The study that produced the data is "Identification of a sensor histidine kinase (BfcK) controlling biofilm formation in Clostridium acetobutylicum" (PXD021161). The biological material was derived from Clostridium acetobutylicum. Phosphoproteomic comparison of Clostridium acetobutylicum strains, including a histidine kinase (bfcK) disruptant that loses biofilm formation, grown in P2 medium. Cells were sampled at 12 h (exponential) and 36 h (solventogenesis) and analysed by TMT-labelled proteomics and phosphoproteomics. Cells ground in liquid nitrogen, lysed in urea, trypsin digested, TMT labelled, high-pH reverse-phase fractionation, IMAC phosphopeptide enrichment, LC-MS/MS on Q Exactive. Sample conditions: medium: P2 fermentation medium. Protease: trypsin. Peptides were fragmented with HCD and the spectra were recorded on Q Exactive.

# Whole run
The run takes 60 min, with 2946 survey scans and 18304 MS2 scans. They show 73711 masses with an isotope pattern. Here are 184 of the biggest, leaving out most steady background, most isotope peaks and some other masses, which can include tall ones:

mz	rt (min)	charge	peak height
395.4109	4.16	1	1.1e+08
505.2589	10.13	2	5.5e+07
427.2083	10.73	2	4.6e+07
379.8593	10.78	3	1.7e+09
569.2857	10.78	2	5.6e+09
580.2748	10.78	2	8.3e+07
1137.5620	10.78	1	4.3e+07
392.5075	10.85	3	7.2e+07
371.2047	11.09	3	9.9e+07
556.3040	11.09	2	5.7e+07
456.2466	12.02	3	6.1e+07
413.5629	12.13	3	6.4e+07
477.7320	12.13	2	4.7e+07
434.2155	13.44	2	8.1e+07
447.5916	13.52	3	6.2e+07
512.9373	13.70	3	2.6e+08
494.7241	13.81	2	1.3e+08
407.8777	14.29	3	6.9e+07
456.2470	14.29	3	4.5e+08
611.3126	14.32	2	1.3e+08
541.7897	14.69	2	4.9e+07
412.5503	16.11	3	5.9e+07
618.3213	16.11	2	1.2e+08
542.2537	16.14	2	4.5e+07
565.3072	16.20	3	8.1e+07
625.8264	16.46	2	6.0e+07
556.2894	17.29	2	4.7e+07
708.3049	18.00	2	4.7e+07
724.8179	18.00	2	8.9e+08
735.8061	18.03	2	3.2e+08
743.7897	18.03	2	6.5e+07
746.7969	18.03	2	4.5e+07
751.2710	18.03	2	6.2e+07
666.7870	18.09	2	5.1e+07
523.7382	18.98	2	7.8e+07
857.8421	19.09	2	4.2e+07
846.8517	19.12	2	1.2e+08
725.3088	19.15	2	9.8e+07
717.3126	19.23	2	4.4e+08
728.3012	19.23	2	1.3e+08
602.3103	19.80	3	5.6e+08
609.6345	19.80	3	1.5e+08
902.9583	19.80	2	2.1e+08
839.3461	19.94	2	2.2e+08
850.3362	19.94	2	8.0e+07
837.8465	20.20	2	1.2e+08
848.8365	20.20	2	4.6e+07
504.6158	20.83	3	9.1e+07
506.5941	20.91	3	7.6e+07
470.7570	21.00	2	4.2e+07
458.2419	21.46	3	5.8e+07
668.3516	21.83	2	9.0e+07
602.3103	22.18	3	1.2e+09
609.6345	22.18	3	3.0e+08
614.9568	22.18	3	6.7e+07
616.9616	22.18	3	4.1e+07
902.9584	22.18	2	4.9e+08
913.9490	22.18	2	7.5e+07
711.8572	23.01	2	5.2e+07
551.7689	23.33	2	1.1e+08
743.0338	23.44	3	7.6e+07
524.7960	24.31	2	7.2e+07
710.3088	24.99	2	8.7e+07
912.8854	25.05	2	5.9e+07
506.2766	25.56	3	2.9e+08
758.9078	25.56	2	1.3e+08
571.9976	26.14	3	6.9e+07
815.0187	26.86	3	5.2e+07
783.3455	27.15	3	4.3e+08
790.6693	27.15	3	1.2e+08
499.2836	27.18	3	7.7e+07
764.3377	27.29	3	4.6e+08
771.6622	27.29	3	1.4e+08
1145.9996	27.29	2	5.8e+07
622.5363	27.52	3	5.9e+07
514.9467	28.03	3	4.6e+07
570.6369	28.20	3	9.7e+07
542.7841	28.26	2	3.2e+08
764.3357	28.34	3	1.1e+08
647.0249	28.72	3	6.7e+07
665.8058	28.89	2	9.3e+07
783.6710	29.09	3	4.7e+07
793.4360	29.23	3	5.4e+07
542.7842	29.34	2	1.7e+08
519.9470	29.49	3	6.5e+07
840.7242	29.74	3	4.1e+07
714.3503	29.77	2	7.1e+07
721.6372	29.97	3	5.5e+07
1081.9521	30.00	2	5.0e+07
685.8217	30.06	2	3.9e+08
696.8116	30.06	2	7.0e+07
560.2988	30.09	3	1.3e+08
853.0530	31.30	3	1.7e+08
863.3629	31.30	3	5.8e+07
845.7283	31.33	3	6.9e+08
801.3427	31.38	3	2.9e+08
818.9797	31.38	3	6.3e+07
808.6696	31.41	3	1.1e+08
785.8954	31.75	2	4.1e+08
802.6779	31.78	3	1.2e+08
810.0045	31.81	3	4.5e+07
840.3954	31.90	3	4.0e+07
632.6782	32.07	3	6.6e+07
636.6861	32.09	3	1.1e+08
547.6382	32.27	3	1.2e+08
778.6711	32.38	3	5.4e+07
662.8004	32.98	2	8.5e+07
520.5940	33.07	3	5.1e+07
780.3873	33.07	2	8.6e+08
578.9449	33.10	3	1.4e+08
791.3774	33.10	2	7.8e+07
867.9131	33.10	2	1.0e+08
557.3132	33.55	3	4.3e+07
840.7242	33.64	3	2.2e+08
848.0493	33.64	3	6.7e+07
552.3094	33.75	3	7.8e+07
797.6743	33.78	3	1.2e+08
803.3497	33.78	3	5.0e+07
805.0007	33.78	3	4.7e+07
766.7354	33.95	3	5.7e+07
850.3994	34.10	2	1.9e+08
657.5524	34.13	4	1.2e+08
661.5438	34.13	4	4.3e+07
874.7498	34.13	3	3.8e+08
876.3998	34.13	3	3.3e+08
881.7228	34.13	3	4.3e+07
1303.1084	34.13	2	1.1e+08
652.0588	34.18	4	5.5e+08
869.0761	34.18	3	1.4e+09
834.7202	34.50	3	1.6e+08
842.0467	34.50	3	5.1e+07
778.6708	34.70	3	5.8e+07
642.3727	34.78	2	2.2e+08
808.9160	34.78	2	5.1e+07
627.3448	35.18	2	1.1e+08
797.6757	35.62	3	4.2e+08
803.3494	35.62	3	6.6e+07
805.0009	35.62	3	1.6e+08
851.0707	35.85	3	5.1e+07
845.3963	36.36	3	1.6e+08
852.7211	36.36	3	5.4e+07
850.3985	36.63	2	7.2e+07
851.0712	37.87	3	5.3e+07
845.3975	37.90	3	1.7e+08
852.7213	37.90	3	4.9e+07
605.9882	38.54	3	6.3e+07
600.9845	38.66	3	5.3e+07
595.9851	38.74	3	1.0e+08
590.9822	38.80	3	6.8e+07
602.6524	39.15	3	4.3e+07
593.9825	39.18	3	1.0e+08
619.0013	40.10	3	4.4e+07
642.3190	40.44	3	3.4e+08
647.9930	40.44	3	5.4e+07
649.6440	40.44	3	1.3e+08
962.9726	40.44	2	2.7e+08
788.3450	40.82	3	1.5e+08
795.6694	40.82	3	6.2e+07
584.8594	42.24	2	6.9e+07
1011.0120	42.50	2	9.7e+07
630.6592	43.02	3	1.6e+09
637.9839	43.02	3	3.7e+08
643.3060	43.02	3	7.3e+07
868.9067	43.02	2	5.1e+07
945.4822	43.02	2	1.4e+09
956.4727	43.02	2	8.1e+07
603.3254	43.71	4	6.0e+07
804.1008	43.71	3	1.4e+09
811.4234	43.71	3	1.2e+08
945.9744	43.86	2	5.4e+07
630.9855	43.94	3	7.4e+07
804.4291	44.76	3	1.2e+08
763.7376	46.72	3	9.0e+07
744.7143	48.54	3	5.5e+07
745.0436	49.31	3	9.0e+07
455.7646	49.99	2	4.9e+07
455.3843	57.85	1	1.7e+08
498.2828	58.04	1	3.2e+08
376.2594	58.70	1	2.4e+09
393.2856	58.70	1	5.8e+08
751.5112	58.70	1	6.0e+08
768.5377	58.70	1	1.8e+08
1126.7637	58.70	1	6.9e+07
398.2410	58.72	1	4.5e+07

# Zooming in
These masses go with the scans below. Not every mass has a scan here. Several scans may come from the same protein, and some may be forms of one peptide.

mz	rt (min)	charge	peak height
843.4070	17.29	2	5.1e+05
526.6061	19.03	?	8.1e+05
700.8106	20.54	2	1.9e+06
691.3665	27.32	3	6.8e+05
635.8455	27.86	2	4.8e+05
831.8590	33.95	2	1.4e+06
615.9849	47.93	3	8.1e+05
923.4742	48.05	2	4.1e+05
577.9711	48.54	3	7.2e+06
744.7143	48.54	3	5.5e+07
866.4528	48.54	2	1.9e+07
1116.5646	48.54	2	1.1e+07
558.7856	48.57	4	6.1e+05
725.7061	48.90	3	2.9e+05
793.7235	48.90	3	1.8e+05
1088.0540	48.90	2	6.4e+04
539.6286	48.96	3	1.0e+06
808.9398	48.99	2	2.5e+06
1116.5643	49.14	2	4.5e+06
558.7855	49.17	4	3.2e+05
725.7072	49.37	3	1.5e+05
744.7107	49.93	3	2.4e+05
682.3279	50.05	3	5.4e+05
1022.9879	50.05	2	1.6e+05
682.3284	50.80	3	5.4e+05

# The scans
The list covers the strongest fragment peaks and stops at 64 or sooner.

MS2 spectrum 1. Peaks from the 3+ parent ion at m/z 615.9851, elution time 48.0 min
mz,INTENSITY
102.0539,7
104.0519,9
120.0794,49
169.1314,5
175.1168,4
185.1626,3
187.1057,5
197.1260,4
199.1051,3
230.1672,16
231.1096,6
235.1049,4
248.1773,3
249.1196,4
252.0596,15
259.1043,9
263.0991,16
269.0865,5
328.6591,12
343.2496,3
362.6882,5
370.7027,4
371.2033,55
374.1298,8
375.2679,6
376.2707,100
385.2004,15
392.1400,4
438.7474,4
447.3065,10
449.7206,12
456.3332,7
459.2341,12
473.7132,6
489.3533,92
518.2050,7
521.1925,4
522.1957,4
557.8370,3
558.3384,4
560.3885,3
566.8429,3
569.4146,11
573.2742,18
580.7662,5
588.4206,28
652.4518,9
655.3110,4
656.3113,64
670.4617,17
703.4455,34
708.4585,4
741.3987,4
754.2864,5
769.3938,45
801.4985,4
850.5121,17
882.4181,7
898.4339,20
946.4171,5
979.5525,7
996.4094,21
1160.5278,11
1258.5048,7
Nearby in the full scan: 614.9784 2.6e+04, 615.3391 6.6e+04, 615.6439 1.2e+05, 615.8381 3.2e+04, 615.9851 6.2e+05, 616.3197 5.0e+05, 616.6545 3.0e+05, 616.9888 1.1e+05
Putative peptide: (tmt)-NDNT(ph)IEFDVLK(tmt) [near certain]
From: UPF0297 protein CA_C1679 (CA_C1679, Q97IG2)
Identified fragments: {"Imm-E": 102.0539, "Imm-F": 120.0794, "whole tag": 230.1672, "internal-FD-CO": 235.1049, "internal-FD": 263.0991, "internal-EFD-H2O": 374.1298, "y1": 376.2707, "internal-EFD": 392.1400, "b2": 459.2341, "y2": 489.3533, "b3": 573.2742, "y3": 588.4206, "b4-H3PO4": 656.3113, "y4": 703.4455, "b4": 754.2864, "b5-H3PO4": 769.3938, "y5": 850.5121, "b6-H3PO4": 898.4339, "y6": 979.5525, "b6": 996.4094, "b8-H3PO4": 1160.5278, "b8": 1258.5048}

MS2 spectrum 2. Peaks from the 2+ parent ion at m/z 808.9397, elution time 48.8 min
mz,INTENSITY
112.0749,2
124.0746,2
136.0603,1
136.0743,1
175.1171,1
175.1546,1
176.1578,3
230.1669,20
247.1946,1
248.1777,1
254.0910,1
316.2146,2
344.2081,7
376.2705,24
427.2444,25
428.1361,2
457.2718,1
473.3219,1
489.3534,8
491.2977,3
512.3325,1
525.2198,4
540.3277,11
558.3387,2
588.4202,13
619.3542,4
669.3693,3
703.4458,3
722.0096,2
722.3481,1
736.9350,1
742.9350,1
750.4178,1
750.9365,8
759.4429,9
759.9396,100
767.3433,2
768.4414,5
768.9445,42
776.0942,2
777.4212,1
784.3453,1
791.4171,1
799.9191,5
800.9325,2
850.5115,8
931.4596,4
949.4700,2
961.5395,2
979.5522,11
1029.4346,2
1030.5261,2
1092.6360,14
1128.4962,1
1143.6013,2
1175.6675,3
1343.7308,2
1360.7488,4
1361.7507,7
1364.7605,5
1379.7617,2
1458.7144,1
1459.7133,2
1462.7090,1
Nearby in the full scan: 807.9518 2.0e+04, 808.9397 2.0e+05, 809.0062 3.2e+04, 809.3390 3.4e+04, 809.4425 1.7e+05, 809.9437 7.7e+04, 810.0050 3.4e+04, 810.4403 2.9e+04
Compared with scan 1, this peptide measures about 229.07 Da lighter. Recurring here: that scan's y1, y2, y3, y4, y5 and y6. Moved by the same mass: scan 1's b3 to 344.2081 (b1 here), b4 to 525.2198 (b2 here), b6 to 767.3433 (b4 here), b8 to 1029.4346 (b6 here).
Putative peptide: (tmt)-NT(ph)IEFDVLK(tmt) [near certain]
From: UPF0297 protein CA_C1679 (CA_C1679, Q97IG2)
Identified fragments: {"whole tag": 230.1669, "a1": 316.2146, "b1": 344.2081, "y1": 376.2705, "b2-H3PO4": 427.2444, "y2": 489.3534, "b2": 525.2198, "b3-H3PO4": 540.3277, "y3": 588.4202, "b4-H3PO4": 669.3693, "y4": 703.4458, "parent-H3PO4²⁺": 759.9396, "b4": 767.3433, "parent-H2O²⁺": 799.9191, "y5": 850.5115, "b6-H3PO4": 931.4596, "y6-H2O": 961.5395, "y6": 979.5522, "b6": 1029.4346, "b7-H3PO4": 1030.5261, "y7": 1092.6360, "b7": 1128.4962, "b8-H3PO4": 1143.6013, "y8-H3PO4": 1175.6675}

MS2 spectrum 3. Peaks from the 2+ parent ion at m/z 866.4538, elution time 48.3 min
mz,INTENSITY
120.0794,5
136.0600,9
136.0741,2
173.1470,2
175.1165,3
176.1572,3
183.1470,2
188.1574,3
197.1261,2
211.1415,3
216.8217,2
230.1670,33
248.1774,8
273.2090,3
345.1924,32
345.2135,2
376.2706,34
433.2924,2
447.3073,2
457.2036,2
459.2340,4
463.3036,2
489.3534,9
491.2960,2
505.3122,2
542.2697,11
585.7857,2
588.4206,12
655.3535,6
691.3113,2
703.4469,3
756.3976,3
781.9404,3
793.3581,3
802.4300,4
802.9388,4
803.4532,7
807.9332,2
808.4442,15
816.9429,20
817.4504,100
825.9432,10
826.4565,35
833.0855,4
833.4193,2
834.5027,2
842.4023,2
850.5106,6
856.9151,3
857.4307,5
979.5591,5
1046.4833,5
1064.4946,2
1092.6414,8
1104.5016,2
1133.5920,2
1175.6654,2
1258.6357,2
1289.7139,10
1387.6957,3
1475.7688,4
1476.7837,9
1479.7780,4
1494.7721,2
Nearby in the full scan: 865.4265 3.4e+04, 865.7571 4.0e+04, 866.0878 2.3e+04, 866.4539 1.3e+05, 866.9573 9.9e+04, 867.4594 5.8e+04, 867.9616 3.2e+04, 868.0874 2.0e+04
Relative to scan 1, the neutral mass is about 114.04 Da lighter. The peaks in common include that scan's y1, y2, y3, y4, y5 and y6. Shifted by that mass: that scan's b2 to 345.1924 (b1 here), b3 to 459.2340 (b2 here).
Putative peptide: (tmt)-DNT(ph)IEFDVLK(tmt) [near certain]
From: UPF0297 protein CA_C1679 (CA_C1679, Q97IG2)
Identified fragments: {"Imm-F": 120.0794, "whole tag": 230.1670, "b1": 345.1924, "y1": 376.2706, "b2": 459.2340, "y2": 489.3534, "b3-H3PO4": 542.2697, "y3": 588.4206, "b4-H3PO4": 655.3535, "y4": 703.4469, "parent-H3PO4²⁺": 817.4504, "y5": 850.5106, "parent-H2O²⁺": 857.4307, "y6": 979.5591, "b7-H3PO4": 1046.4833, "y7": 1092.6414, "y8-H3PO4": 1175.6654, "b9-H3PO4": 1258.6357, "y9-H3PO4": 1289.7139, "y9": 1387.6957}

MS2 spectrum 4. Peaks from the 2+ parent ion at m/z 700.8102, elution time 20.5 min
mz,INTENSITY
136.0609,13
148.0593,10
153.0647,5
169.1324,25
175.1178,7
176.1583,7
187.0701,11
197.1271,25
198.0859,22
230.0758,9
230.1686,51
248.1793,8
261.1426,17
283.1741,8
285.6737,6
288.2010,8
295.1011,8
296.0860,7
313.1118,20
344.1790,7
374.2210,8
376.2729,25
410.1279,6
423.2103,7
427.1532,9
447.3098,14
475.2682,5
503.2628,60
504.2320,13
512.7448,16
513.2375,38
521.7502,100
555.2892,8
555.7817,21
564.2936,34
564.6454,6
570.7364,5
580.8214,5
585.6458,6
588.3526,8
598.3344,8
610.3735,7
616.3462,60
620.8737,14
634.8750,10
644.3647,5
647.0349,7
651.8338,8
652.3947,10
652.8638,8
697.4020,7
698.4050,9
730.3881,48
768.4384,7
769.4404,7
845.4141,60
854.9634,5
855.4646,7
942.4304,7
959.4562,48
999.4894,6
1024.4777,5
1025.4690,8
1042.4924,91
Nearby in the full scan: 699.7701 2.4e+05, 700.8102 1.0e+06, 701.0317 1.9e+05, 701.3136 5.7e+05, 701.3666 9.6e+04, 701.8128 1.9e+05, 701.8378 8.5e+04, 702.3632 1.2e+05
Putative peptide: (tmt)-GSEINDNT(ph)IE [near certain]
From: UPF0297 protein CA_C1679 (CA_C1679, Q97IG2)
Identified fragments: {"y1": 148.0593, "whole tag": 230.1686, "y2": 261.1426, "y3-H3PO4": 344.1790, "b2": 374.2210, "a3": 475.2682, "b3": 503.2628, "a4": 588.3526, "b4-H2O": 598.3344, "b4": 616.3462, "b5": 730.3881, "b6": 845.4141, "b7-NH3": 942.4304, "b7": 959.4562, "b8-H3PO4": 1042.4924}

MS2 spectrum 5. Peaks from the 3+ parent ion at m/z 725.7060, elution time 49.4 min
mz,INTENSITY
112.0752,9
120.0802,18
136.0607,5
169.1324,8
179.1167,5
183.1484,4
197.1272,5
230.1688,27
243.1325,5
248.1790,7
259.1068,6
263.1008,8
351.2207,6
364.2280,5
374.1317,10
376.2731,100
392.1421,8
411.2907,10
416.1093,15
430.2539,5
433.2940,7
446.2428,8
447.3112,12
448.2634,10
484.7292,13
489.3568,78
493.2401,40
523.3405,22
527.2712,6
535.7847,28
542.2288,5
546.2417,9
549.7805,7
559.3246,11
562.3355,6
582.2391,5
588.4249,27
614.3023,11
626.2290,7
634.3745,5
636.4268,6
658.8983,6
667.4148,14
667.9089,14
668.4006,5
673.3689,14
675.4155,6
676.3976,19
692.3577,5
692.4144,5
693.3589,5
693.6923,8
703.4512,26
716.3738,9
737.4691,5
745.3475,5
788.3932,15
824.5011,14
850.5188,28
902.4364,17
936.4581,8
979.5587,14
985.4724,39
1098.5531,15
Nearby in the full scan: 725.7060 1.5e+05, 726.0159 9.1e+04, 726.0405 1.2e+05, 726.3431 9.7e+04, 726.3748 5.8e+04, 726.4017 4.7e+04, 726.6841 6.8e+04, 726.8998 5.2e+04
Compared with scan 1, this peptide measures about 329.16 Da heavier. The peaks in common include that scan's y1, y2, y3, y4, y5 and y6. Moved by the same mass: that scan's b2 to 788.3932 (b5 here), b3 to 902.4364 (b6 here).
Putative peptide: (tmt)-SEINDNT(ph)IEFDVLK(tmt) [near certain]
From: UPF0297 protein CA_C1679 (CA_C1679, Q97IG2)
Identified fragments: {"Imm-F": 120.0802, "whole tag": 230.1688, "internal-EI": 243.1325, "internal-FD": 263.1008, "internal-EFD-H2O": 374.1317, "y1": 376.2731, "internal-EFD": 392.1421, "b2": 446.2428, "y2": 489.3568, "b3": 559.3246, "y3": 588.4249, "b4": 673.3689, "y4": 703.4512, "b5": 788.3932, "y5": 850.5188, "b6": 902.4364, "y6": 979.5587, "b7-H3PO4": 985.4724, "b8-H3PO4": 1098.5531}

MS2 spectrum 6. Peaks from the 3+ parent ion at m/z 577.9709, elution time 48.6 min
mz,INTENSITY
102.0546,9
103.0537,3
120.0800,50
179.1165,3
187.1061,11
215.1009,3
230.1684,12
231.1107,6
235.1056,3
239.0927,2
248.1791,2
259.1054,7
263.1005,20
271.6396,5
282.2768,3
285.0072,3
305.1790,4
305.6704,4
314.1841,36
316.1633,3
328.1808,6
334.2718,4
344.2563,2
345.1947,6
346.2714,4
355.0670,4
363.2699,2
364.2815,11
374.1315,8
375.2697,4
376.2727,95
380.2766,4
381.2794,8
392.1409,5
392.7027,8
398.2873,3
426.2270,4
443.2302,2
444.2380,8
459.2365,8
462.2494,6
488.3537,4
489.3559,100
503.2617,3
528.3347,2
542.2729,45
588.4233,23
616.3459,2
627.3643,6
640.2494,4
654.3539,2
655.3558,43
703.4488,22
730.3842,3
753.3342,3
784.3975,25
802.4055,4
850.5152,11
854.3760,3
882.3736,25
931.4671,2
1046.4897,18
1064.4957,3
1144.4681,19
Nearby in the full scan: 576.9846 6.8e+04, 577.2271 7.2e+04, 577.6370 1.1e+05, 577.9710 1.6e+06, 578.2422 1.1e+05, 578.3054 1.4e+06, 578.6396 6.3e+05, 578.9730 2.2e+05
Same neutral mass as scan 3, at another charge and at about the same time. Recurring here: that scan's b1, b2, y1, y2, y3, y4 and y5.
Putative peptide: (tmt)-DNT(ph)IEFDVLK(tmt) [near certain]
From: UPF0297 protein CA_C1679 (CA_C1679, Q97IG2)
Identified fragments: {"Imm-E": 102.0546, "Imm-F": 120.0800, "internal-DV-CO": 187.1061, "internal-DV": 215.1009, "whole tag": 230.1684, "internal-FD-CO": 235.1056, "internal-FD": 263.1005, "b1": 345.1947, "internal-EFD-H2O": 374.1315, "y1": 376.2727, "internal-EFD": 392.1409, "b2": 459.2365, "y2": 489.3559, "b3-H3PO4": 542.2729, "y3": 588.4233, "b3": 640.2494, "b4-H3PO4": 655.3558, "y4": 703.4488, "b4": 753.3342, "b5-H3PO4": 784.3975, "y5": 850.5152, "a5": 854.3760, "b5": 882.3736, "b6-H3PO4": 931.4671, "b7-H3PO4": 1046.4897, "b7": 1144.4681}

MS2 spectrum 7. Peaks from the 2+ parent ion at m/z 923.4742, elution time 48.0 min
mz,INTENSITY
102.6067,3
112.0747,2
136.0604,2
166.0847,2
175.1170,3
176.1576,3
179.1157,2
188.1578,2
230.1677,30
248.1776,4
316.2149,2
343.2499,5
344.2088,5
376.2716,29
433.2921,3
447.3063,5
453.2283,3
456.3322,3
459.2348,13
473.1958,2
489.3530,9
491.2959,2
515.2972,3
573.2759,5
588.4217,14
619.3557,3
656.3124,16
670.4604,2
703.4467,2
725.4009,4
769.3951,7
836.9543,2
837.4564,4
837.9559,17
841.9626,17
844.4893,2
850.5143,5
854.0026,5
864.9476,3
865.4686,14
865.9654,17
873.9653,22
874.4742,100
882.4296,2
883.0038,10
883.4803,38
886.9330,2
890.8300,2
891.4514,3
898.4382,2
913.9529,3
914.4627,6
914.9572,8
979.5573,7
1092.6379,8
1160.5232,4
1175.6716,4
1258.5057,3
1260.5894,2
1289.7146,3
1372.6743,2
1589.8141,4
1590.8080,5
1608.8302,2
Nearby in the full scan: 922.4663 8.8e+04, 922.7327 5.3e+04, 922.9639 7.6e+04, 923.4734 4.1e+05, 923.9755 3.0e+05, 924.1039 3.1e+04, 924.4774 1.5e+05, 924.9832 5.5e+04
Same neutral mass as scan 1, in a different charge state and at about the same time. Shared peaks include scan 1's b3, b8, y1, y2, y3, y4, y5 and y6.
Putative peptide: (tmt)-NDNT(ph)IEFDVLK(tmt) [near certain]
From: UPF0297 protein CA_C1679 (CA_C1679, Q97IG2)
Identified fragments: {"whole tag": 230.1677, "a1": 316.2149, "b1": 344.2088, "y1": 376.2716, "b2": 459.2348, "y2": 489.3530, "b3": 573.2759, "y3": 588.4217, "b4-H3PO4": 656.3124, "y4": 703.4467, "b5-H3PO4": 769.3951, "y5": 850.5143, "parent-H3PO4²⁺": 874.4742, "b6-H3PO4": 898.4382, "parent-H2O²⁺": 914.4627, "parent-NH3²⁺": 914.9572, "y6": 979.5573, "y7": 1092.6379, "b8-H3PO4": 1160.5232, "y8-H3PO4": 1175.6716, "b8": 1258.5057, "y9-H3PO4": 1289.7146, "b10-H3PO4": 1372.6743}

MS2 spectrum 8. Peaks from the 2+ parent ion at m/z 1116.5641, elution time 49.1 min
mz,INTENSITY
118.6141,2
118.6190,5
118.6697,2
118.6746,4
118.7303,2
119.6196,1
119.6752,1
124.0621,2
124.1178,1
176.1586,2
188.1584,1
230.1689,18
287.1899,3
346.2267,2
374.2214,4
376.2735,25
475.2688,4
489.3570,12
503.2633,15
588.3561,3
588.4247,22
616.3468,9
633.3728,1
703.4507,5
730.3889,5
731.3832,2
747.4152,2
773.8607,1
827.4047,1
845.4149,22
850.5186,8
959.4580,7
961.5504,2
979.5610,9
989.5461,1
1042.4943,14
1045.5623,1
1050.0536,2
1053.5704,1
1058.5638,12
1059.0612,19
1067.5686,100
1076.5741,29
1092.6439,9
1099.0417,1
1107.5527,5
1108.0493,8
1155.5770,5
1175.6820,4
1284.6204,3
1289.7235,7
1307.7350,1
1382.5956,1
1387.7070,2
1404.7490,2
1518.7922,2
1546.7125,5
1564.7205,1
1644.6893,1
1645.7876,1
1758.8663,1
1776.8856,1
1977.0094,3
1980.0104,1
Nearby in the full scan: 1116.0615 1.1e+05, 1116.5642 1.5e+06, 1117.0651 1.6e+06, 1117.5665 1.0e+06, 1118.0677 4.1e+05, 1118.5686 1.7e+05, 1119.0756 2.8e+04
Against scan 5, this peptide measures about 57.02 Da heavier. Recurring here: scan 5's y1, y2, y3, y4, y5 and y6. Moved by the same mass: scan 5's b2 to 503.2633 (b3 here), b3 to 616.3468 (b4 here), b4 to 730.3889 (b5 here), b5 to 845.4149 (b6 here), b6 to 959.4580 (b7 here).
Putative peptide: (tmt)-GSEINDNT(ph)IEFDVLK(tmt) [near certain]
From: UPF0297 protein CA_C1679 (CA_C1679, Q97IG2)
Identified fragments: {"whole tag": 230.1689, "b1": 287.1899, "a2": 346.2267, "b2": 374.2214, "y1": 376.2735, "a3": 475.2688, "y2": 489.3570, "b3": 503.2633, "a4": 588.3561, "y3": 588.4247, "b4": 616.3468, "y4": 703.4507, "b5": 730.3889, "b6-H2O": 827.4047, "b6": 845.4149, "y5": 850.5186, "b7": 959.4580, "y6-H2O": 961.5504, "y6": 979.5610, "b8-H3PO4": 1042.4943, "parent-H3PO4²⁺": 1067.5686, "y7": 1092.6439, "parent-H2O²⁺": 1107.5527, "parent-NH3²⁺": 1108.0493, "b9-H3PO4": 1155.5770, "y8-H3PO4": 1175.6820, "b10-H3PO4": 1284.6204, "y9-H3PO4": 1289.7235, "b10": 1382.5956, "y9": 1387.7070, "y10-H3PO4": 1404.7490, "y11-H3PO4": 1518.7922, "b12-H3PO4": 1546.7125, "b12": 1644.6893, "b13-H3PO4": 1645.7876, "b14-H3PO4": 1758.8663}

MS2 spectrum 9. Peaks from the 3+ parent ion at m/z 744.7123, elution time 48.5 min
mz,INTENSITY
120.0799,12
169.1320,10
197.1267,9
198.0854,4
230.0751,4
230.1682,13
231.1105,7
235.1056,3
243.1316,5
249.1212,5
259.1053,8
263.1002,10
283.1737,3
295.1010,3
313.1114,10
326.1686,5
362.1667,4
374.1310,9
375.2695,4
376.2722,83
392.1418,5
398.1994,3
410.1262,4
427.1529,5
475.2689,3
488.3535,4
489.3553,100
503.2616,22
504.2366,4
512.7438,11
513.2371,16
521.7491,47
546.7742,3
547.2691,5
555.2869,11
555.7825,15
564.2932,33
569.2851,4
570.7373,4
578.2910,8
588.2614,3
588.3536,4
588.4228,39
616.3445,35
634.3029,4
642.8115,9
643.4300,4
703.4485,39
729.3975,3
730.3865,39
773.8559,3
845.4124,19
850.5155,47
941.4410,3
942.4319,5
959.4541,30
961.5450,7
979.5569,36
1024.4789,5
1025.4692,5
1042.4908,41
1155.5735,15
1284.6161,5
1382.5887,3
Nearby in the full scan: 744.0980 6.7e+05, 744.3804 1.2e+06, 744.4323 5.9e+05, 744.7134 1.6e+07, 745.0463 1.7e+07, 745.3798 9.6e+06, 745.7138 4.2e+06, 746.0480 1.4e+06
The same neutral mass as scan 8, in a different charge state. The peaks in common include that scan's b7, b10, y1, y2, y3, y4, y5 and y6.
Putative peptide: (tmt)-GSEINDNT(ph)IEFDVLK(tmt) [near certain]
From: UPF0297 protein CA_C1679 (CA_C1679, Q97IG2)
Identified fragments: {"Imm-F": 120.0799, "internal-ND": 230.0751, "whole tag": 230.1682, "internal-FD-CO": 235.1056, "internal-EI": 243.1316, "internal-FD": 263.1002, "internal-T(ph)I": 295.1010, "internal-FDV": 362.1667, "internal-EFD-H2O": 374.1310, "y1": 376.2722, "internal-EFD": 392.1418, "a3": 475.2689, "y2": 489.3553, "b3": 503.2616, "a4": 588.3536, "y3": 588.4228, "b4": 616.3445, "y4": 703.4485, "b5": 730.3865, "b6": 845.4124, "y5": 850.5155, "b7-H2O": 941.4410, "b7-NH3": 942.4319, "b7": 959.4541, "y6-H2O": 961.5450, "y6": 979.5569, "b8-H3PO4": 1042.4908, "b9-H3PO4": 1155.5735, "b10-H3PO4": 1284.6161, "b10": 1382.5887}

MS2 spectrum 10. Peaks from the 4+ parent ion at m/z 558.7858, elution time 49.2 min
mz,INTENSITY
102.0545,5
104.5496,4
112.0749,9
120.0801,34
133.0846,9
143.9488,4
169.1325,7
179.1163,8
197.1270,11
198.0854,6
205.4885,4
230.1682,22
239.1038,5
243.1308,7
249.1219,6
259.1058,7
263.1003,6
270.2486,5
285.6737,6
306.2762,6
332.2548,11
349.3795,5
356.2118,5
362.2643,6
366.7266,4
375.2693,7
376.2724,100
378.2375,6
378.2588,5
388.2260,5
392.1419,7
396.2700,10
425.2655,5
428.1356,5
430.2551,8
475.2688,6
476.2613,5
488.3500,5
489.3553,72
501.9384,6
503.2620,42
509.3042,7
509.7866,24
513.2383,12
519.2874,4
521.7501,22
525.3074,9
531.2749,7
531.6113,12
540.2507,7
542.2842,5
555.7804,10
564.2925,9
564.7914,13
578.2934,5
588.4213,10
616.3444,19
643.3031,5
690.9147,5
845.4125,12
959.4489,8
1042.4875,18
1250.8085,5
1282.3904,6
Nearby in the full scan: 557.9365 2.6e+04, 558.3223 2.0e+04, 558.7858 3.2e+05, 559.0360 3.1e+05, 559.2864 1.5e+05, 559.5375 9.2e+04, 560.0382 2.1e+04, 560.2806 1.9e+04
Same neutral mass as scan 8, at another charge and at about the same time. Recurring here: scan 8's b3, b4, b6, b7, y1, y2 and y3.
Putative peptide: (tmt)-GSEINDNT(ph)IEFDVLK(tmt) [near certain]
From: UPF0297 protein CA_C1679 (CA_C1679, Q97IG2)
Identified fragments: {"Imm-E": 102.0545, "Imm-F": 120.0801, "whole tag": 230.1682, "internal-EI": 243.1308, "internal-FD": 263.1003, "b2-H2O": 356.2118, "y1": 376.2724, "internal-EFD": 392.1419, "a3": 475.2688, "y2": 489.3553, "b3": 503.2620, "y3": 588.4213, "b4": 616.3444, "b6": 845.4125, "b7": 959.4489, "b8-H3PO4": 1042.4875}

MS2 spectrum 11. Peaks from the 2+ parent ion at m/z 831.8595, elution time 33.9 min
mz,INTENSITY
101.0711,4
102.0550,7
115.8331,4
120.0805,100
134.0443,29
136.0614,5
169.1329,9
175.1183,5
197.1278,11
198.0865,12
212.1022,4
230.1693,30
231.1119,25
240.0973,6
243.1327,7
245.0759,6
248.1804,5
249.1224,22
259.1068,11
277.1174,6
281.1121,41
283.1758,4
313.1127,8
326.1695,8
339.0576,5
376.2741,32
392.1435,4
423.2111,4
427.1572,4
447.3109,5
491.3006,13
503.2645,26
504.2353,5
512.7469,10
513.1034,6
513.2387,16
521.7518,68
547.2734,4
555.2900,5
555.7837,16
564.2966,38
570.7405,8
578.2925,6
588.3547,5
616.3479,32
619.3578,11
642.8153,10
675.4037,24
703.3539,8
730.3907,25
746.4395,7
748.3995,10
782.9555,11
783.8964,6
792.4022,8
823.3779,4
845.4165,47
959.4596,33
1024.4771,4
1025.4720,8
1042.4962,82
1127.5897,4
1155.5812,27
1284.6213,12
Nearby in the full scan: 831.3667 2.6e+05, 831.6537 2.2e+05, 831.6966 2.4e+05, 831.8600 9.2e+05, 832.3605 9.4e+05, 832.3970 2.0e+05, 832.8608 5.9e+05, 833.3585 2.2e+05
Compared with scan 4, this peptide measures about 262.10 Da heavier. Shared peaks include that scan's b3, b4, b5, b6 and b7.
Putative peptide: (tmt)-GSEINDNT(ph)IEFD [near certain]
From: UPF0297 protein CA_C1679 (CA_C1679, Q97IG2)
Identified fragments: {"Imm-E": 102.0550, "Imm-F": 120.0805, "y1": 134.0443, "whole tag": 230.1693, "internal-EI": 243.1327, "internal-EF-CO": 249.1224, "internal-EF-H2O": 259.1068, "internal-EF": 277.1174, "y2": 281.1121, "y3-H2O": 392.1435, "b3": 503.2645, "a4": 588.3547, "b4": 616.3479, "b5": 730.3907, "b6": 845.4165, "b7": 959.4596, "b8-H3PO4": 1042.4962, "b9-H3PO4": 1155.5812, "b10-H3PO4": 1284.6213}

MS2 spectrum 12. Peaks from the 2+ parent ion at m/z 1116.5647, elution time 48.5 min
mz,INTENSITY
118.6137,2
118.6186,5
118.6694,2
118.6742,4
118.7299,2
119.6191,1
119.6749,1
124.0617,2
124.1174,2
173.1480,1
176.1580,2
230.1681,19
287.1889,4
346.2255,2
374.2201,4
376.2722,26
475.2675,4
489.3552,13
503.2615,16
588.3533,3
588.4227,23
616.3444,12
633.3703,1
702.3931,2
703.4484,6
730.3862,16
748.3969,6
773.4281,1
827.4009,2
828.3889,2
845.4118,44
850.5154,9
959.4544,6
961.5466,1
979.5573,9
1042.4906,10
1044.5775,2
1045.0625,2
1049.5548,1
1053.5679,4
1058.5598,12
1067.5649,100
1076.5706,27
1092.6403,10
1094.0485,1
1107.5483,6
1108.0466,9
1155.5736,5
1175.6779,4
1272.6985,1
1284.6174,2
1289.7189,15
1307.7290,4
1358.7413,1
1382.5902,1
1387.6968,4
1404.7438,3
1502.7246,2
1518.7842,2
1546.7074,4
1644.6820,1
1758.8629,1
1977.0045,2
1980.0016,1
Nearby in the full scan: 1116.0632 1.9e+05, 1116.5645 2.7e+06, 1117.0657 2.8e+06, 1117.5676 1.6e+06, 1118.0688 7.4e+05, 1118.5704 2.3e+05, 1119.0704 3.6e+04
The same neutral mass as scan 9, in a different charge state and at about the same time. Shared peaks include scan 9's b7, b10, y1, y2, y3, y4, y5 and y6.
Putative peptide: (tmt)-GSEINDNT(ph)IEFDVLK(tmt) [near certain]
From: UPF0297 protein CA_C1679 (CA_C1679, Q97IG2)
Identified fragments: {"whole tag": 230.1681, "b1": 287.1889, "a2": 346.2255, "b2": 374.2201, "y1": 376.2722, "a3": 475.2675, "y2": 489.3552, "b3": 503.2615, "a4": 588.3533, "y3": 588.4227, "b4": 616.3444, "a5": 702.3931, "y4": 703.4484, "b5": 730.3862, "b6-H2O": 827.4009, "b6-NH3": 828.3889, "b6": 845.4118, "y5": 850.5154, "b7": 959.4544, "y6-H2O": 961.5466, "y6": 979.5573, "b8-H3PO4": 1042.4906, "parent-H3PO4²⁺": 1067.5649, "y7": 1092.6403, "parent-H2O²⁺": 1107.5483, "parent-NH3²⁺": 1108.0466, "b9-H3PO4": 1155.5736, "y8-H3PO4": 1175.6779, "b10-H3PO4": 1284.6174, "y9-H3PO4": 1289.7189, "b10": 1382.5902, "y9": 1387.6968, "y10-H3PO4": 1404.7438, "y10": 1502.7246, "y11-H3PO4": 1518.7842, "b12-H3PO4": 1546.7074, "b12": 1644.6820, "b14-H3PO4": 1758.8629}

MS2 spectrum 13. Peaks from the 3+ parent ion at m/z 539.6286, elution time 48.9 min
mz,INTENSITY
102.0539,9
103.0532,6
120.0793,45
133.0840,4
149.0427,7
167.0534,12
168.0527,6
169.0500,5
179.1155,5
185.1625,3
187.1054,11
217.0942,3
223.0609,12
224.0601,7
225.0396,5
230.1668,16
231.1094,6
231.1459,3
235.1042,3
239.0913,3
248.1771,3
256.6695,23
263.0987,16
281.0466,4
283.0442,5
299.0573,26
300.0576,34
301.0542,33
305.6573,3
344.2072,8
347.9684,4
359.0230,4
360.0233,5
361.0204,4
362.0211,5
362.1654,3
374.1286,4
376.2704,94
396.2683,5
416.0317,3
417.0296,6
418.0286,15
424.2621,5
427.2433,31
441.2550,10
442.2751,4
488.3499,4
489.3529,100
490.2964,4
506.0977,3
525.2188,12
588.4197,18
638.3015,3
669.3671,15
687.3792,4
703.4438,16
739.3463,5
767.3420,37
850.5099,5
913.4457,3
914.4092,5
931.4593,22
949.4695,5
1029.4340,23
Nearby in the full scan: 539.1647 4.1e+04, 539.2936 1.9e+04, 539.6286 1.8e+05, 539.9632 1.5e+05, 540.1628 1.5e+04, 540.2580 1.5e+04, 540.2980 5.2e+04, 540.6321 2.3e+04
The same neutral mass as scan 2, in a different charge state and at about the same time. The peaks in common include that scan's b2, b4, b6, y1, y2, y3, y4 and y5.
Putative peptide: (tmt)-NT(ph)IEFDVLK(tmt) [near certain]
From: UPF0297 protein CA_C1679 (CA_C1679, Q97IG2)
Identified fragments: {"Imm-E": 102.0539, "Imm-F": 120.0793, "whole tag": 230.1668, "internal-FD-CO": 235.1042, "internal-FD": 263.0987, "b1": 344.2072, "internal-FDV": 362.1654, "y1": 376.2704, "b2-H3PO4": 427.2433, "y2": 489.3529, "b2": 525.2188, "y3": 588.4197, "b3": 638.3015, "b4-H3PO4": 669.3671, "y4": 703.4438, "a4": 739.3463, "b4": 767.3420, "y5": 850.5099, "b5": 914.4092, "b6-H3PO4": 931.4593, "b6": 1029.4340}

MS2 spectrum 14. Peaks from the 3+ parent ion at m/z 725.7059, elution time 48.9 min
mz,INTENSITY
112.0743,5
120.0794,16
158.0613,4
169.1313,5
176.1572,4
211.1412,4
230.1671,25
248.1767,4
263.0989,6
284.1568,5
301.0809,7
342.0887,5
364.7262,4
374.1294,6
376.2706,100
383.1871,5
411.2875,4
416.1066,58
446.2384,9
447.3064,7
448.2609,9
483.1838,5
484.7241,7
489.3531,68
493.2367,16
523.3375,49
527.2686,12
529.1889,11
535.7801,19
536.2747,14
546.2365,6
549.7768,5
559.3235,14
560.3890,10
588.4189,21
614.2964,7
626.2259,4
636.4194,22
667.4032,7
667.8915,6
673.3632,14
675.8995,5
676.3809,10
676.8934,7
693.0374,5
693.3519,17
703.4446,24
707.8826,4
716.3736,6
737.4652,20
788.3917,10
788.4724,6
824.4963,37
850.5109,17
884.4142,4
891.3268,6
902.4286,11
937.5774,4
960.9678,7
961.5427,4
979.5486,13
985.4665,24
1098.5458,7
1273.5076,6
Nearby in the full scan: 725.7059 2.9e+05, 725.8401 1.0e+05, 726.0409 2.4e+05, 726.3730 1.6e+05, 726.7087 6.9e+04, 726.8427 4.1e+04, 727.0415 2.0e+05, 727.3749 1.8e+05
The same precursor as scan 5 and at about the same time. Shared peaks include that scan's b5, b6, y1, y2, y3, y4, y5 and y6.
Putative peptide: (tmt)-SEINDNT(ph)IEFDVLK(tmt) [near certain]
From: UPF0297 protein CA_C1679 (CA_C1679, Q97IG2)
Identified fragments: {"Imm-F": 120.0794, "whole tag": 230.1671, "internal-FD": 263.0989, "y1": 376.2706, "b2": 446.2384, "y2": 489.3531, "b3": 559.3235, "y3": 588.4189, "b4": 673.3632, "parent-H3PO4³⁺": 693.0374, "y4": 703.4446, "b5": 788.3917, "y5": 850.5109, "b6-H2O": 884.4142, "b6": 902.4286, "y6-H2O": 961.5427, "y6": 979.5486, "b7-H3PO4": 985.4665, "b8-H3PO4": 1098.5458}

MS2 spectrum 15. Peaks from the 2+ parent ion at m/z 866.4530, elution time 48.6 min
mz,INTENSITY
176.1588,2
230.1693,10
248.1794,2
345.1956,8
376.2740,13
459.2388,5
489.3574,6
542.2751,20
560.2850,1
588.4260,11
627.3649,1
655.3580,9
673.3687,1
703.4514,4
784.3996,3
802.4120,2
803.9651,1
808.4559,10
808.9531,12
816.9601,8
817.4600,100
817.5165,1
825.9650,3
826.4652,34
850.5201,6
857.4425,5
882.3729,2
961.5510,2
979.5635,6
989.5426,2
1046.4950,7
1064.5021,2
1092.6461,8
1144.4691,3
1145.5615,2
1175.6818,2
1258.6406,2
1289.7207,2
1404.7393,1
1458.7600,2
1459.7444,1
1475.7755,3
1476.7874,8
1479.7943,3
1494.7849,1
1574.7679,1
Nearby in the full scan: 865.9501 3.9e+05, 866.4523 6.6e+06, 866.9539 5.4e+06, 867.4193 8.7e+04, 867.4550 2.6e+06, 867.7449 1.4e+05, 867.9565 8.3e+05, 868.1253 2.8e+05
Same neutral mass as scan 6, in a different charge state and at about the same time. Recurring here: that scan's b2, b5, b7, y1, y2, y3, y4 and y5.
Putative peptide: (tmt)-DNT(ph)IEFDVLK(tmt) [near certain]
From: UPF0297 protein CA_C1679 (CA_C1679, Q97IG2)
Identified fragments: {"whole tag": 230.1693, "b1": 345.1956, "y1": 376.2740, "b2": 459.2388, "y2": 489.3574, "b3-H3PO4": 542.2751, "y3": 588.4260, "b4-H3PO4": 655.3580, "y4": 703.4514, "b5-H3PO4": 784.3996, "parent-H3PO4²⁺": 817.4600, "y5": 850.5201, "parent-H2O²⁺": 857.4425, "b5": 882.3729, "y6-H2O": 961.5510, "y6": 979.5635, "b7-H3PO4": 1046.4950, "y7": 1092.6461, "b7": 1144.4691, "b8-H3PO4": 1145.5615, "y8-H3PO4": 1175.6818, "b9-H3PO4": 1258.6406, "y9-H3PO4": 1289.7207}

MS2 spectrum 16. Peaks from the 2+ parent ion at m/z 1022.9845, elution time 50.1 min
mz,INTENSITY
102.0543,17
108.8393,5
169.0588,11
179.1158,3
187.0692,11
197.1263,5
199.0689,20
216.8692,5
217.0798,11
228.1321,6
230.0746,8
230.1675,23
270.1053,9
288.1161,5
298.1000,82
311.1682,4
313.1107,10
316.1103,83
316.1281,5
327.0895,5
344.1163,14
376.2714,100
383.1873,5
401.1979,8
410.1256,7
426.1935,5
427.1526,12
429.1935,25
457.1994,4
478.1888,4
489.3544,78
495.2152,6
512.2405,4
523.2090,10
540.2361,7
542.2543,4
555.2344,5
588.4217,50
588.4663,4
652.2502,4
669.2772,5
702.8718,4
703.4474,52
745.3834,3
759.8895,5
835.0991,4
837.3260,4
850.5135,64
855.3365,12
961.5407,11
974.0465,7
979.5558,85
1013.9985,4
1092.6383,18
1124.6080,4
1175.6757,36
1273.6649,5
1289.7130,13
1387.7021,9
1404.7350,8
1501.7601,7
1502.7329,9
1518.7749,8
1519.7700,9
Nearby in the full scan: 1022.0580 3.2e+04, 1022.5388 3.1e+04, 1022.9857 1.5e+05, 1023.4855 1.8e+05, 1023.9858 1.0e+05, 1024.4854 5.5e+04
Relative to scan 8, this peptide measures about 187.16 Da lighter. Shared peaks include that scan's y1, y2, y3, y4, y5, y6, y7 and y9. Moved by the same mass: scan 8's b3 to 316.1103, b4 to 429.1935.
Putative peptide: (ac)-GSEINDNT(ph)IEFDVLK(tmt) [near certain]
From: UPF0297 protein CA_C1679 (CA_C1679, Q97IG2)
Identified fragments: {"Imm-E": 102.0543, "b2-H2O": 169.0588, "b2": 187.0692, "internal-SE-H2O": 199.0689, "internal-SE": 217.0798, "internal-IN": 228.1321, "internal-ND": 230.0746, "whole tag": 230.1675, "a3": 288.1161, "b3-H2O": 298.1000, "b3": 316.1103, "internal-NDN": 344.1163, "y1": 376.2714, "a4": 401.1979, "b4": 429.1935, "internal-INDN": 457.1994, "y2": 489.3544, "y3": 588.4217, "y10-H3PO4²⁺": 702.8718, "y4": 703.4474, "y11-H3PO4²⁺": 759.8895, "y5": 850.5135, "b8-H3PO4": 855.3365, "y6-H2O": 961.5407, "y6": 979.5558, "y7": 1092.6383, "y8-H3PO4": 1175.6757, "y9-H3PO4": 1289.7130, "y9": 1387.7021, "y10-H3PO4": 1404.7350, "y11-H3PO4": 1518.7749, "y11-H3PO4 isotope": 1519.7700}

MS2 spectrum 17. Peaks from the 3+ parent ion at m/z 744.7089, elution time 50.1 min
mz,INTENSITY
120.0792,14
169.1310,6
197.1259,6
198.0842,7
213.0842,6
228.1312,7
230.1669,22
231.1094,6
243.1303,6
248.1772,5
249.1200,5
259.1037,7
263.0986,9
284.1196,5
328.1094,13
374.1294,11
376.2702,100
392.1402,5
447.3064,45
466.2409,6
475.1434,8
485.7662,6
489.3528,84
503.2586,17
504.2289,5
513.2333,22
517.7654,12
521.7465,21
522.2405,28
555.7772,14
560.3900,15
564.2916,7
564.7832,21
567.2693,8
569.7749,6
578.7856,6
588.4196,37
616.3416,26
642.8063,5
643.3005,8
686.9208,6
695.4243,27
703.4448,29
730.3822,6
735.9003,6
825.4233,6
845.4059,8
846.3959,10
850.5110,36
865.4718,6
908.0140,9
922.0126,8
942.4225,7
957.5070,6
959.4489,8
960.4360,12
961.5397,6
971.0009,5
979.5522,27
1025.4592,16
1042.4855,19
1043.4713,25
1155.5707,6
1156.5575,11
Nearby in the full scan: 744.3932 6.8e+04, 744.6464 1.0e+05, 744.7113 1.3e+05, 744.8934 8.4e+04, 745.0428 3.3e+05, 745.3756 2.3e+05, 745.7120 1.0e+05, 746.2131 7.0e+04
The same neutral mass as scan 8, in a different charge state. Recurring here: scan 8's b6, b7, y1, y2, y3, y4, y5 and y6.
Putative peptide: (tmt)-GSEINDNT(ph)IEFDVLK(tmt) [near certain]
From: UPF0297 protein CA_C1679 (CA_C1679, Q97IG2)
Identified fragments: {"Imm-F": 120.0792, "internal-IN": 228.1312, "whole tag": 230.1669, "internal-EI": 243.1303, "internal-FD": 263.0986, "internal-EFD-H2O": 374.1294, "y1": 376.2702, "internal-EFD": 392.1402, "y2": 489.3528, "b3": 503.2586, "y3": 588.4196, "b4": 616.3416, "y4": 703.4448, "b5": 730.3822, "b6": 845.4059, "y5": 850.5110, "b7-NH3": 942.4225, "b7": 959.4489, "y6-H2O": 961.5397, "y6": 979.5522, "b8-H3PO4": 1042.4855, "b9-H3PO4": 1155.5707}

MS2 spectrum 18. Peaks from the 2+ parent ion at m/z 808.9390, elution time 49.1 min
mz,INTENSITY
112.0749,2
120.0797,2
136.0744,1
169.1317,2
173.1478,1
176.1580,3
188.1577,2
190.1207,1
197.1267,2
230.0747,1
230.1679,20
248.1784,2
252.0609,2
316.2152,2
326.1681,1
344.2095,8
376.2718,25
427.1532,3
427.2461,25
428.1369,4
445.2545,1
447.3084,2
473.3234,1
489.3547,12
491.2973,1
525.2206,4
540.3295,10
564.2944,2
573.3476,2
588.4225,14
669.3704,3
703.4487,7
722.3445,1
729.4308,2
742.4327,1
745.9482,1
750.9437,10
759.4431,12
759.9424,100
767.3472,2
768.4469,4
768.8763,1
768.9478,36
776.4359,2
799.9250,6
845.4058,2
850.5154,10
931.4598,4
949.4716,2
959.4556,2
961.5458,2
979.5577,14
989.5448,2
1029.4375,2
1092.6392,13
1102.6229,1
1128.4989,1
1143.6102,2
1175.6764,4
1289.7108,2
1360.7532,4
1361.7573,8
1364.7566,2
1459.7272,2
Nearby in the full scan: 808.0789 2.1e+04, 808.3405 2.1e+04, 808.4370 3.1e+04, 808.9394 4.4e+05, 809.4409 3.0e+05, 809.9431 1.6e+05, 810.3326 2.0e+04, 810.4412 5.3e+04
The same neutral mass as scan 13, in a different charge state and at about the same time. The peaks in common include scan 13's b2, b4, b6, y1, y2, y3, y4 and y5.
Putative peptide: (tmt)-NT(ph)IEFDVLK(tmt) [near certain]
From: UPF0297 protein CA_C1679 (CA_C1679, Q97IG2)
Identified fragments: {"Imm-F": 120.0797, "whole tag": 230.1679, "a1": 316.2152, "b1": 344.2095, "y1": 376.2718, "b2-H3PO4": 427.2461, "y2": 489.3547, "b2": 525.2206, "b3-H3PO4": 540.3295, "y3": 588.4225, "b4-H3PO4": 669.3704, "y4": 703.4487, "parent-H3PO4²⁺": 759.9424, "b4": 767.3472, "parent-H2O²⁺": 799.9250, "y5": 850.5154, "b6-H3PO4": 931.4598, "y6-H2O": 961.5458, "y6": 979.5577, "b6": 1029.4375, "y7": 1092.6392, "b7": 1128.4989, "b8-H3PO4": 1143.6102, "y8-H3PO4": 1175.6764}

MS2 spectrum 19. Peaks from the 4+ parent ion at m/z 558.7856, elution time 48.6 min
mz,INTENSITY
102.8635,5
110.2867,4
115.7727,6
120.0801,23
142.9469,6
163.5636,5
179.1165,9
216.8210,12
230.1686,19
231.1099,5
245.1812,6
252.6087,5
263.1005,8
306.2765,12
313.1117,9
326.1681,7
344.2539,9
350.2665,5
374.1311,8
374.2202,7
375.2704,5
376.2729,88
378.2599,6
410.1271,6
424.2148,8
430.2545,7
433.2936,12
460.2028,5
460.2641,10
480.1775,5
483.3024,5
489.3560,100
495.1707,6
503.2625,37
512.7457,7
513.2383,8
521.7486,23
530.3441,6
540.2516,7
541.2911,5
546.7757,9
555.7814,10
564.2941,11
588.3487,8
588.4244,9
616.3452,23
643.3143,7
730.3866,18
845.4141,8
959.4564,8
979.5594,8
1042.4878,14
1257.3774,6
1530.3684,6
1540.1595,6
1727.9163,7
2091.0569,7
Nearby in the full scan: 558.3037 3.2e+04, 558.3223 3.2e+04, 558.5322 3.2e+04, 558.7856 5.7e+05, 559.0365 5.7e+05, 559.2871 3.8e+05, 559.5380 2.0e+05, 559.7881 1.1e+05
The same neutral mass as scan 8, in a different charge state. The peaks in common include that scan's b4, b5, b6, b7, y1, y2, y3 and y6.
Putative peptide: (tmt)-GSEINDNT(ph)IEFDVLK(tmt) [near certain]
From: UPF0297 protein CA_C1679 (CA_C1679, Q97IG2)
Identified fragments: {"Imm-F": 120.0801, "whole tag": 230.1686, "y2²⁺": 245.1812, "internal-FD": 263.1005, "b2": 374.2202, "y1": 376.2729, "y2": 489.3560, "b3": 503.2625, "y8-H3PO4²⁺": 588.3487, "y3": 588.4244, "b4": 616.3452, "b5": 730.3866, "b6": 845.4141, "b7": 959.4564, "y6": 979.5594, "b8-H3PO4": 1042.4878}

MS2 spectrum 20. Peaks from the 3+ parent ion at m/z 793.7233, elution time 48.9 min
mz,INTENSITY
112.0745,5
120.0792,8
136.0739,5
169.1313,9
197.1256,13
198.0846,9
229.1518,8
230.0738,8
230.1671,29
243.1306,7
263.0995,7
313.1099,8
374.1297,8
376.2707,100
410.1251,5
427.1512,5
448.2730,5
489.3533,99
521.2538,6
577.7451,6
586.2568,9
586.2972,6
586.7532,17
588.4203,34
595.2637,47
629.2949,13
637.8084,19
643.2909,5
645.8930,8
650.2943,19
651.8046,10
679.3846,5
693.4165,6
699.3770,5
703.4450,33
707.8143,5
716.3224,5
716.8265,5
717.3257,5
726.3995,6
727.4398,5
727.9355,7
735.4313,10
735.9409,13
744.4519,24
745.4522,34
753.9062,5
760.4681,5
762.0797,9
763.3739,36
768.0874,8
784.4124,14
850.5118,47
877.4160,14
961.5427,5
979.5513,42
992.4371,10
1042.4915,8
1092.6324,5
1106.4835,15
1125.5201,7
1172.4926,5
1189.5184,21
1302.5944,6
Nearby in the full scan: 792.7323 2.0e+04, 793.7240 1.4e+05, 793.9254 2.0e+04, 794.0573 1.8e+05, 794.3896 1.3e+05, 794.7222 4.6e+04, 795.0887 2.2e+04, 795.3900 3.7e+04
Relative to scan 9, the neutral mass is about 147.03 Da heavier. Recurring here: scan 9's y1, y2, y3, y4, y5 and y6. Moved by the same mass: that scan's b3 to 650.2943 (b4 here), b4 to 763.3739 (b5 here), b5 to 877.4160 (b6 here), b6 to 992.4371 (b7 here), b7 to 1106.4835 (b8 here).
Putative peptide: (tmt)-M(ox)GSEINDNT(ph)IEFDVLK(tmt) [near certain]
From: UPF0297 protein CA_C1679 (CA_C1679, Q97IG2)
Identified fragments: {"Imm-F": 120.0792, "internal-ND": 230.0738, "whole tag": 230.1671, "internal-EI": 243.1306, "internal-FD": 263.0995, "y1": 376.2707, "y2": 489.3533, "b3": 521.2538, "b4-CH4SO": 586.2972, "y3": 588.4203, "b4": 650.2943, "b5-CH4SO": 699.3770, "y4": 703.4450, "b5": 763.3739, "y5": 850.5118, "b6": 877.4160, "y6-H2O": 961.5427, "y6": 979.5513, "b7": 992.4371, "b8-CH4SO": 1042.4915, "y7": 1092.6324, "b8": 1106.4835, "b9-H3PO4": 1189.5184, "b10-H3PO4": 1302.5944}

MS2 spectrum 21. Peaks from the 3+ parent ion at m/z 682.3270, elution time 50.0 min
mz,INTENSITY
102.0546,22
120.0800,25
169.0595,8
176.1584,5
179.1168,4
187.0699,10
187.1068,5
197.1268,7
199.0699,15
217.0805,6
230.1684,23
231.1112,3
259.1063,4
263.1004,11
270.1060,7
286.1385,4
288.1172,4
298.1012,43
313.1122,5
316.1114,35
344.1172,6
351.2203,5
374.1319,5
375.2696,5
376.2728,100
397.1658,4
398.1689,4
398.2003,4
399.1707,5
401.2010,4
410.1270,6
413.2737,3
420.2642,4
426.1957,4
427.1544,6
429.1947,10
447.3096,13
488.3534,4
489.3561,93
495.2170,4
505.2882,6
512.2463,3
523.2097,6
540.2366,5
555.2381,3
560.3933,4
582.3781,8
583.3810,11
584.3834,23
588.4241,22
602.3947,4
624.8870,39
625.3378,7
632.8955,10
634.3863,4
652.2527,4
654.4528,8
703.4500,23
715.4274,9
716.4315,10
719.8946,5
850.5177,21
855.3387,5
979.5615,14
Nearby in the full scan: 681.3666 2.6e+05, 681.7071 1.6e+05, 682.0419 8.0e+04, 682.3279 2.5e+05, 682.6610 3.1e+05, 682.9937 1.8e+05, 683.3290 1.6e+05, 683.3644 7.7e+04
Same neutral mass as scan 16, in a different charge state and at about the same time. Shared peaks include scan 16's b3, b4, y1, y2, y3, y4, y5 and y6.
Putative peptide: (ac)-GSEINDNT(ph)IEFDVLK(tmt) [near certain]
From: UPF0297 protein CA_C1679 (CA_C1679, Q97IG2)
Identified fragments: {"Imm-E": 102.0546, "Imm-F": 120.0800, "b2-H2O": 169.0595, "b2": 187.0699, "internal-SE-H2O": 199.0699, "internal-SE": 217.0805, "whole tag": 230.1684, "internal-FD": 263.1004, "a3": 288.1172, "b3-H2O": 298.1012, "b3": 316.1114, "internal-NDN": 344.1172, "y1": 376.2728, "a4": 401.2010, "b4": 429.1947, "y2": 489.3561, "y3": 588.4241, "y4": 703.4500, "y5": 850.5177, "b8-H3PO4": 855.3387, "y6": 979.5615}

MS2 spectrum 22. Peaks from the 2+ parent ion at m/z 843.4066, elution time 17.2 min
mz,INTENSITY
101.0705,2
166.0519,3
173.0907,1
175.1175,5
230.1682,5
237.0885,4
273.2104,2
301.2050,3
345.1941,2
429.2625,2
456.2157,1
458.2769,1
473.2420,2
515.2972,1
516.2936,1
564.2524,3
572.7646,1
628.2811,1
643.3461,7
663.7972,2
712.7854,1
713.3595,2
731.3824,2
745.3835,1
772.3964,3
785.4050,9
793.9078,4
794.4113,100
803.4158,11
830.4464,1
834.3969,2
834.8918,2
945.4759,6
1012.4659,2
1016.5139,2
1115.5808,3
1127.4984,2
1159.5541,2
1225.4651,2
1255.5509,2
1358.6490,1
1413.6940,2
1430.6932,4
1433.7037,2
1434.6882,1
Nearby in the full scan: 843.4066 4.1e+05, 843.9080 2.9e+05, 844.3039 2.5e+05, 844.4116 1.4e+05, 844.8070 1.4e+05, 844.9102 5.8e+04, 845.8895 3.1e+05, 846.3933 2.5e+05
Putative peptide: (tmt)-AQSTNVDAVS(ph)GATR [toss-up] / (tmt)-AQSTNVDAVSGAT(ph)R [toss-up]
From: Polyferredoxin (CA_C2762, Q97FH6)
Identified fragments for the leading candidate: {"Imm-Q": 101.0705, "internal-AT": 173.0907, "y1": 175.1175, "whole tag": 230.1682, "a1": 273.2104, "b1": 301.2050, "b2": 429.2625, "y5-H3PO4": 473.2420, "b3": 516.2936, "y7-H3PO4": 643.3461, "b5": 731.3824, "parent-H3PO4²⁺": 794.4113, "b6": 830.4464, "parent-H2O²⁺": 834.3969, "parent-NH3²⁺": 834.8918, "b7": 945.4759, "b8": 1016.5139, "b9": 1115.5808, "y12-H3PO4": 1159.5541, "b13-H3PO4": 1413.6940}

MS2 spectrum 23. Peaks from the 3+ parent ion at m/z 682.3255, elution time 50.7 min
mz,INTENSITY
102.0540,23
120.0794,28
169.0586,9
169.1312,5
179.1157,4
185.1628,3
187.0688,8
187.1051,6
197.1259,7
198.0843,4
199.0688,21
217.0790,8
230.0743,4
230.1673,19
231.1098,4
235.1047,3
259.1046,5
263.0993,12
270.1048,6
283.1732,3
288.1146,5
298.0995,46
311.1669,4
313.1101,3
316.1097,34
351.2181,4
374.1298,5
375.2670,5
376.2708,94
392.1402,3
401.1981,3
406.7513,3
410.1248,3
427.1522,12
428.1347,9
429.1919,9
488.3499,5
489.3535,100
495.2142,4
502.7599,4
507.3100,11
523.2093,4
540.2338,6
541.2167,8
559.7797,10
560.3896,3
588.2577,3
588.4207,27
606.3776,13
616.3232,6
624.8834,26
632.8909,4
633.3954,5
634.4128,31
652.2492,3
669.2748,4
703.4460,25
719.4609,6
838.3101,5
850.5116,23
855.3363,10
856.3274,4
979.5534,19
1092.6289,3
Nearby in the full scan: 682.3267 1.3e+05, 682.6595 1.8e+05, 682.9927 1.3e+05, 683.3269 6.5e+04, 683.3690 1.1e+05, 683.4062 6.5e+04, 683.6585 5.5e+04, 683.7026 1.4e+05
Same neutral mass as scan 16, in a different charge state. Shared peaks include that scan's b4, y1, y2, y3, y4, y5, y6 and y7.
Putative peptide: (ac)-GSEINDNT(ph)IEFDVLK(tmt) [near certain]
From: UPF0297 protein CA_C1679 (CA_C1679, Q97IG2)
Identified fragments: {"Imm-E": 102.0540, "Imm-F": 120.0794, "b2-H2O": 169.0586, "b2": 187.0688, "internal-SE-H2O": 199.0688, "internal-SE": 217.0790, "internal-ND": 230.0743, "whole tag": 230.1673, "internal-FD-CO": 235.1047, "internal-FD": 263.0993, "a3": 288.1146, "b3-H2O": 298.0995, "b3": 316.1097, "internal-EFD-H2O": 374.1298, "y1": 376.2708, "internal-EFD": 392.1402, "a4": 401.1981, "b4": 429.1919, "y2": 489.3535, "y3": 588.4207, "y4": 703.4460, "y5": 850.5116, "b8-H3PO4": 855.3363, "y6": 979.5534, "y7": 1092.6289}

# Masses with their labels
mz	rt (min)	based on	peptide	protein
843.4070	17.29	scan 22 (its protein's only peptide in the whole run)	(tmt)-AQSTNVDAVS(ph)GATR (site uncertain)	Polyferredoxin (Q97FH6) (rests on one peptide)
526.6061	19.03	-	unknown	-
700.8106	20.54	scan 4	(tmt)-GSEINDNT(ph)IE	CA_C1679
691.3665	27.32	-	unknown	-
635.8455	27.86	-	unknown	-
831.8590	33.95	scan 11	(tmt)-GSEINDNT(ph)IEFD	CA_C1679
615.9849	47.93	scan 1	(tmt)-NDNT(ph)IEFDVLK(tmt)	CA_C1679
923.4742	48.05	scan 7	(tmt)-NDNT(ph)IEFDVLK(tmt)	CA_C1679
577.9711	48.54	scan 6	(tmt)-DNT(ph)IEFDVLK(tmt)	CA_C1679
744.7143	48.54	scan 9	(tmt)-GSEINDNT(ph)IEFDVLK(tmt)	CA_C1679
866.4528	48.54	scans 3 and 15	(tmt)-DNT(ph)IEFDVLK(tmt)	CA_C1679
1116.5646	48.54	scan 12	(tmt)-GSEINDNT(ph)IEFDVLK(tmt)	CA_C1679
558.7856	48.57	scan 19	(tmt)-GSEINDNT(ph)IEFDVLK(tmt)	CA_C1679
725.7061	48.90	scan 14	(tmt)-SEINDNT(ph)IEFDVLK(tmt)	CA_C1679
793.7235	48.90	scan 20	(tmt)-M(ox)GSEINDNT(ph)IEFDVLK(tmt)	CA_C1679
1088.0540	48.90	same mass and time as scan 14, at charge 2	(tmt)-SEINDNT(ph)IEFDVLK(tmt)	CA_C1679
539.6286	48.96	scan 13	(tmt)-NT(ph)IEFDVLK(tmt)	CA_C1679
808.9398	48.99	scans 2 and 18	(tmt)-NT(ph)IEFDVLK(tmt)	CA_C1679
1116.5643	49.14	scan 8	(tmt)-GSEINDNT(ph)IEFDVLK(tmt)	CA_C1679
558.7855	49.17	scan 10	(tmt)-GSEINDNT(ph)IEFDVLK(tmt)	CA_C1679
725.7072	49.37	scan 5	(tmt)-SEINDNT(ph)IEFDVLK(tmt)	CA_C1679
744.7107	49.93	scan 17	(tmt)-GSEINDNT(ph)IEFDVLK(tmt)	CA_C1679
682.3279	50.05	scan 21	(ac)-GSEINDNT(ph)IEFDVLK(tmt)	CA_C1679
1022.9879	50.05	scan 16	(ac)-GSEINDNT(ph)IEFDVLK(tmt)	CA_C1679
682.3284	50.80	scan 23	(ac)-GSEINDNT(ph)IEFDVLK(tmt)	CA_C1679

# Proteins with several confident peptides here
- Scans 1, 2, 3, 4, 5, 6, 7, 8, 9, 10, 11, 12, 13, 14, 15, 16, 17, 18, 19, 20, 21 and 23: 8 peptides of UPF0297 protein CA_C1679 (CA_C1679, Q97IG2). These scans cover residues 1-16 of its 86 residues.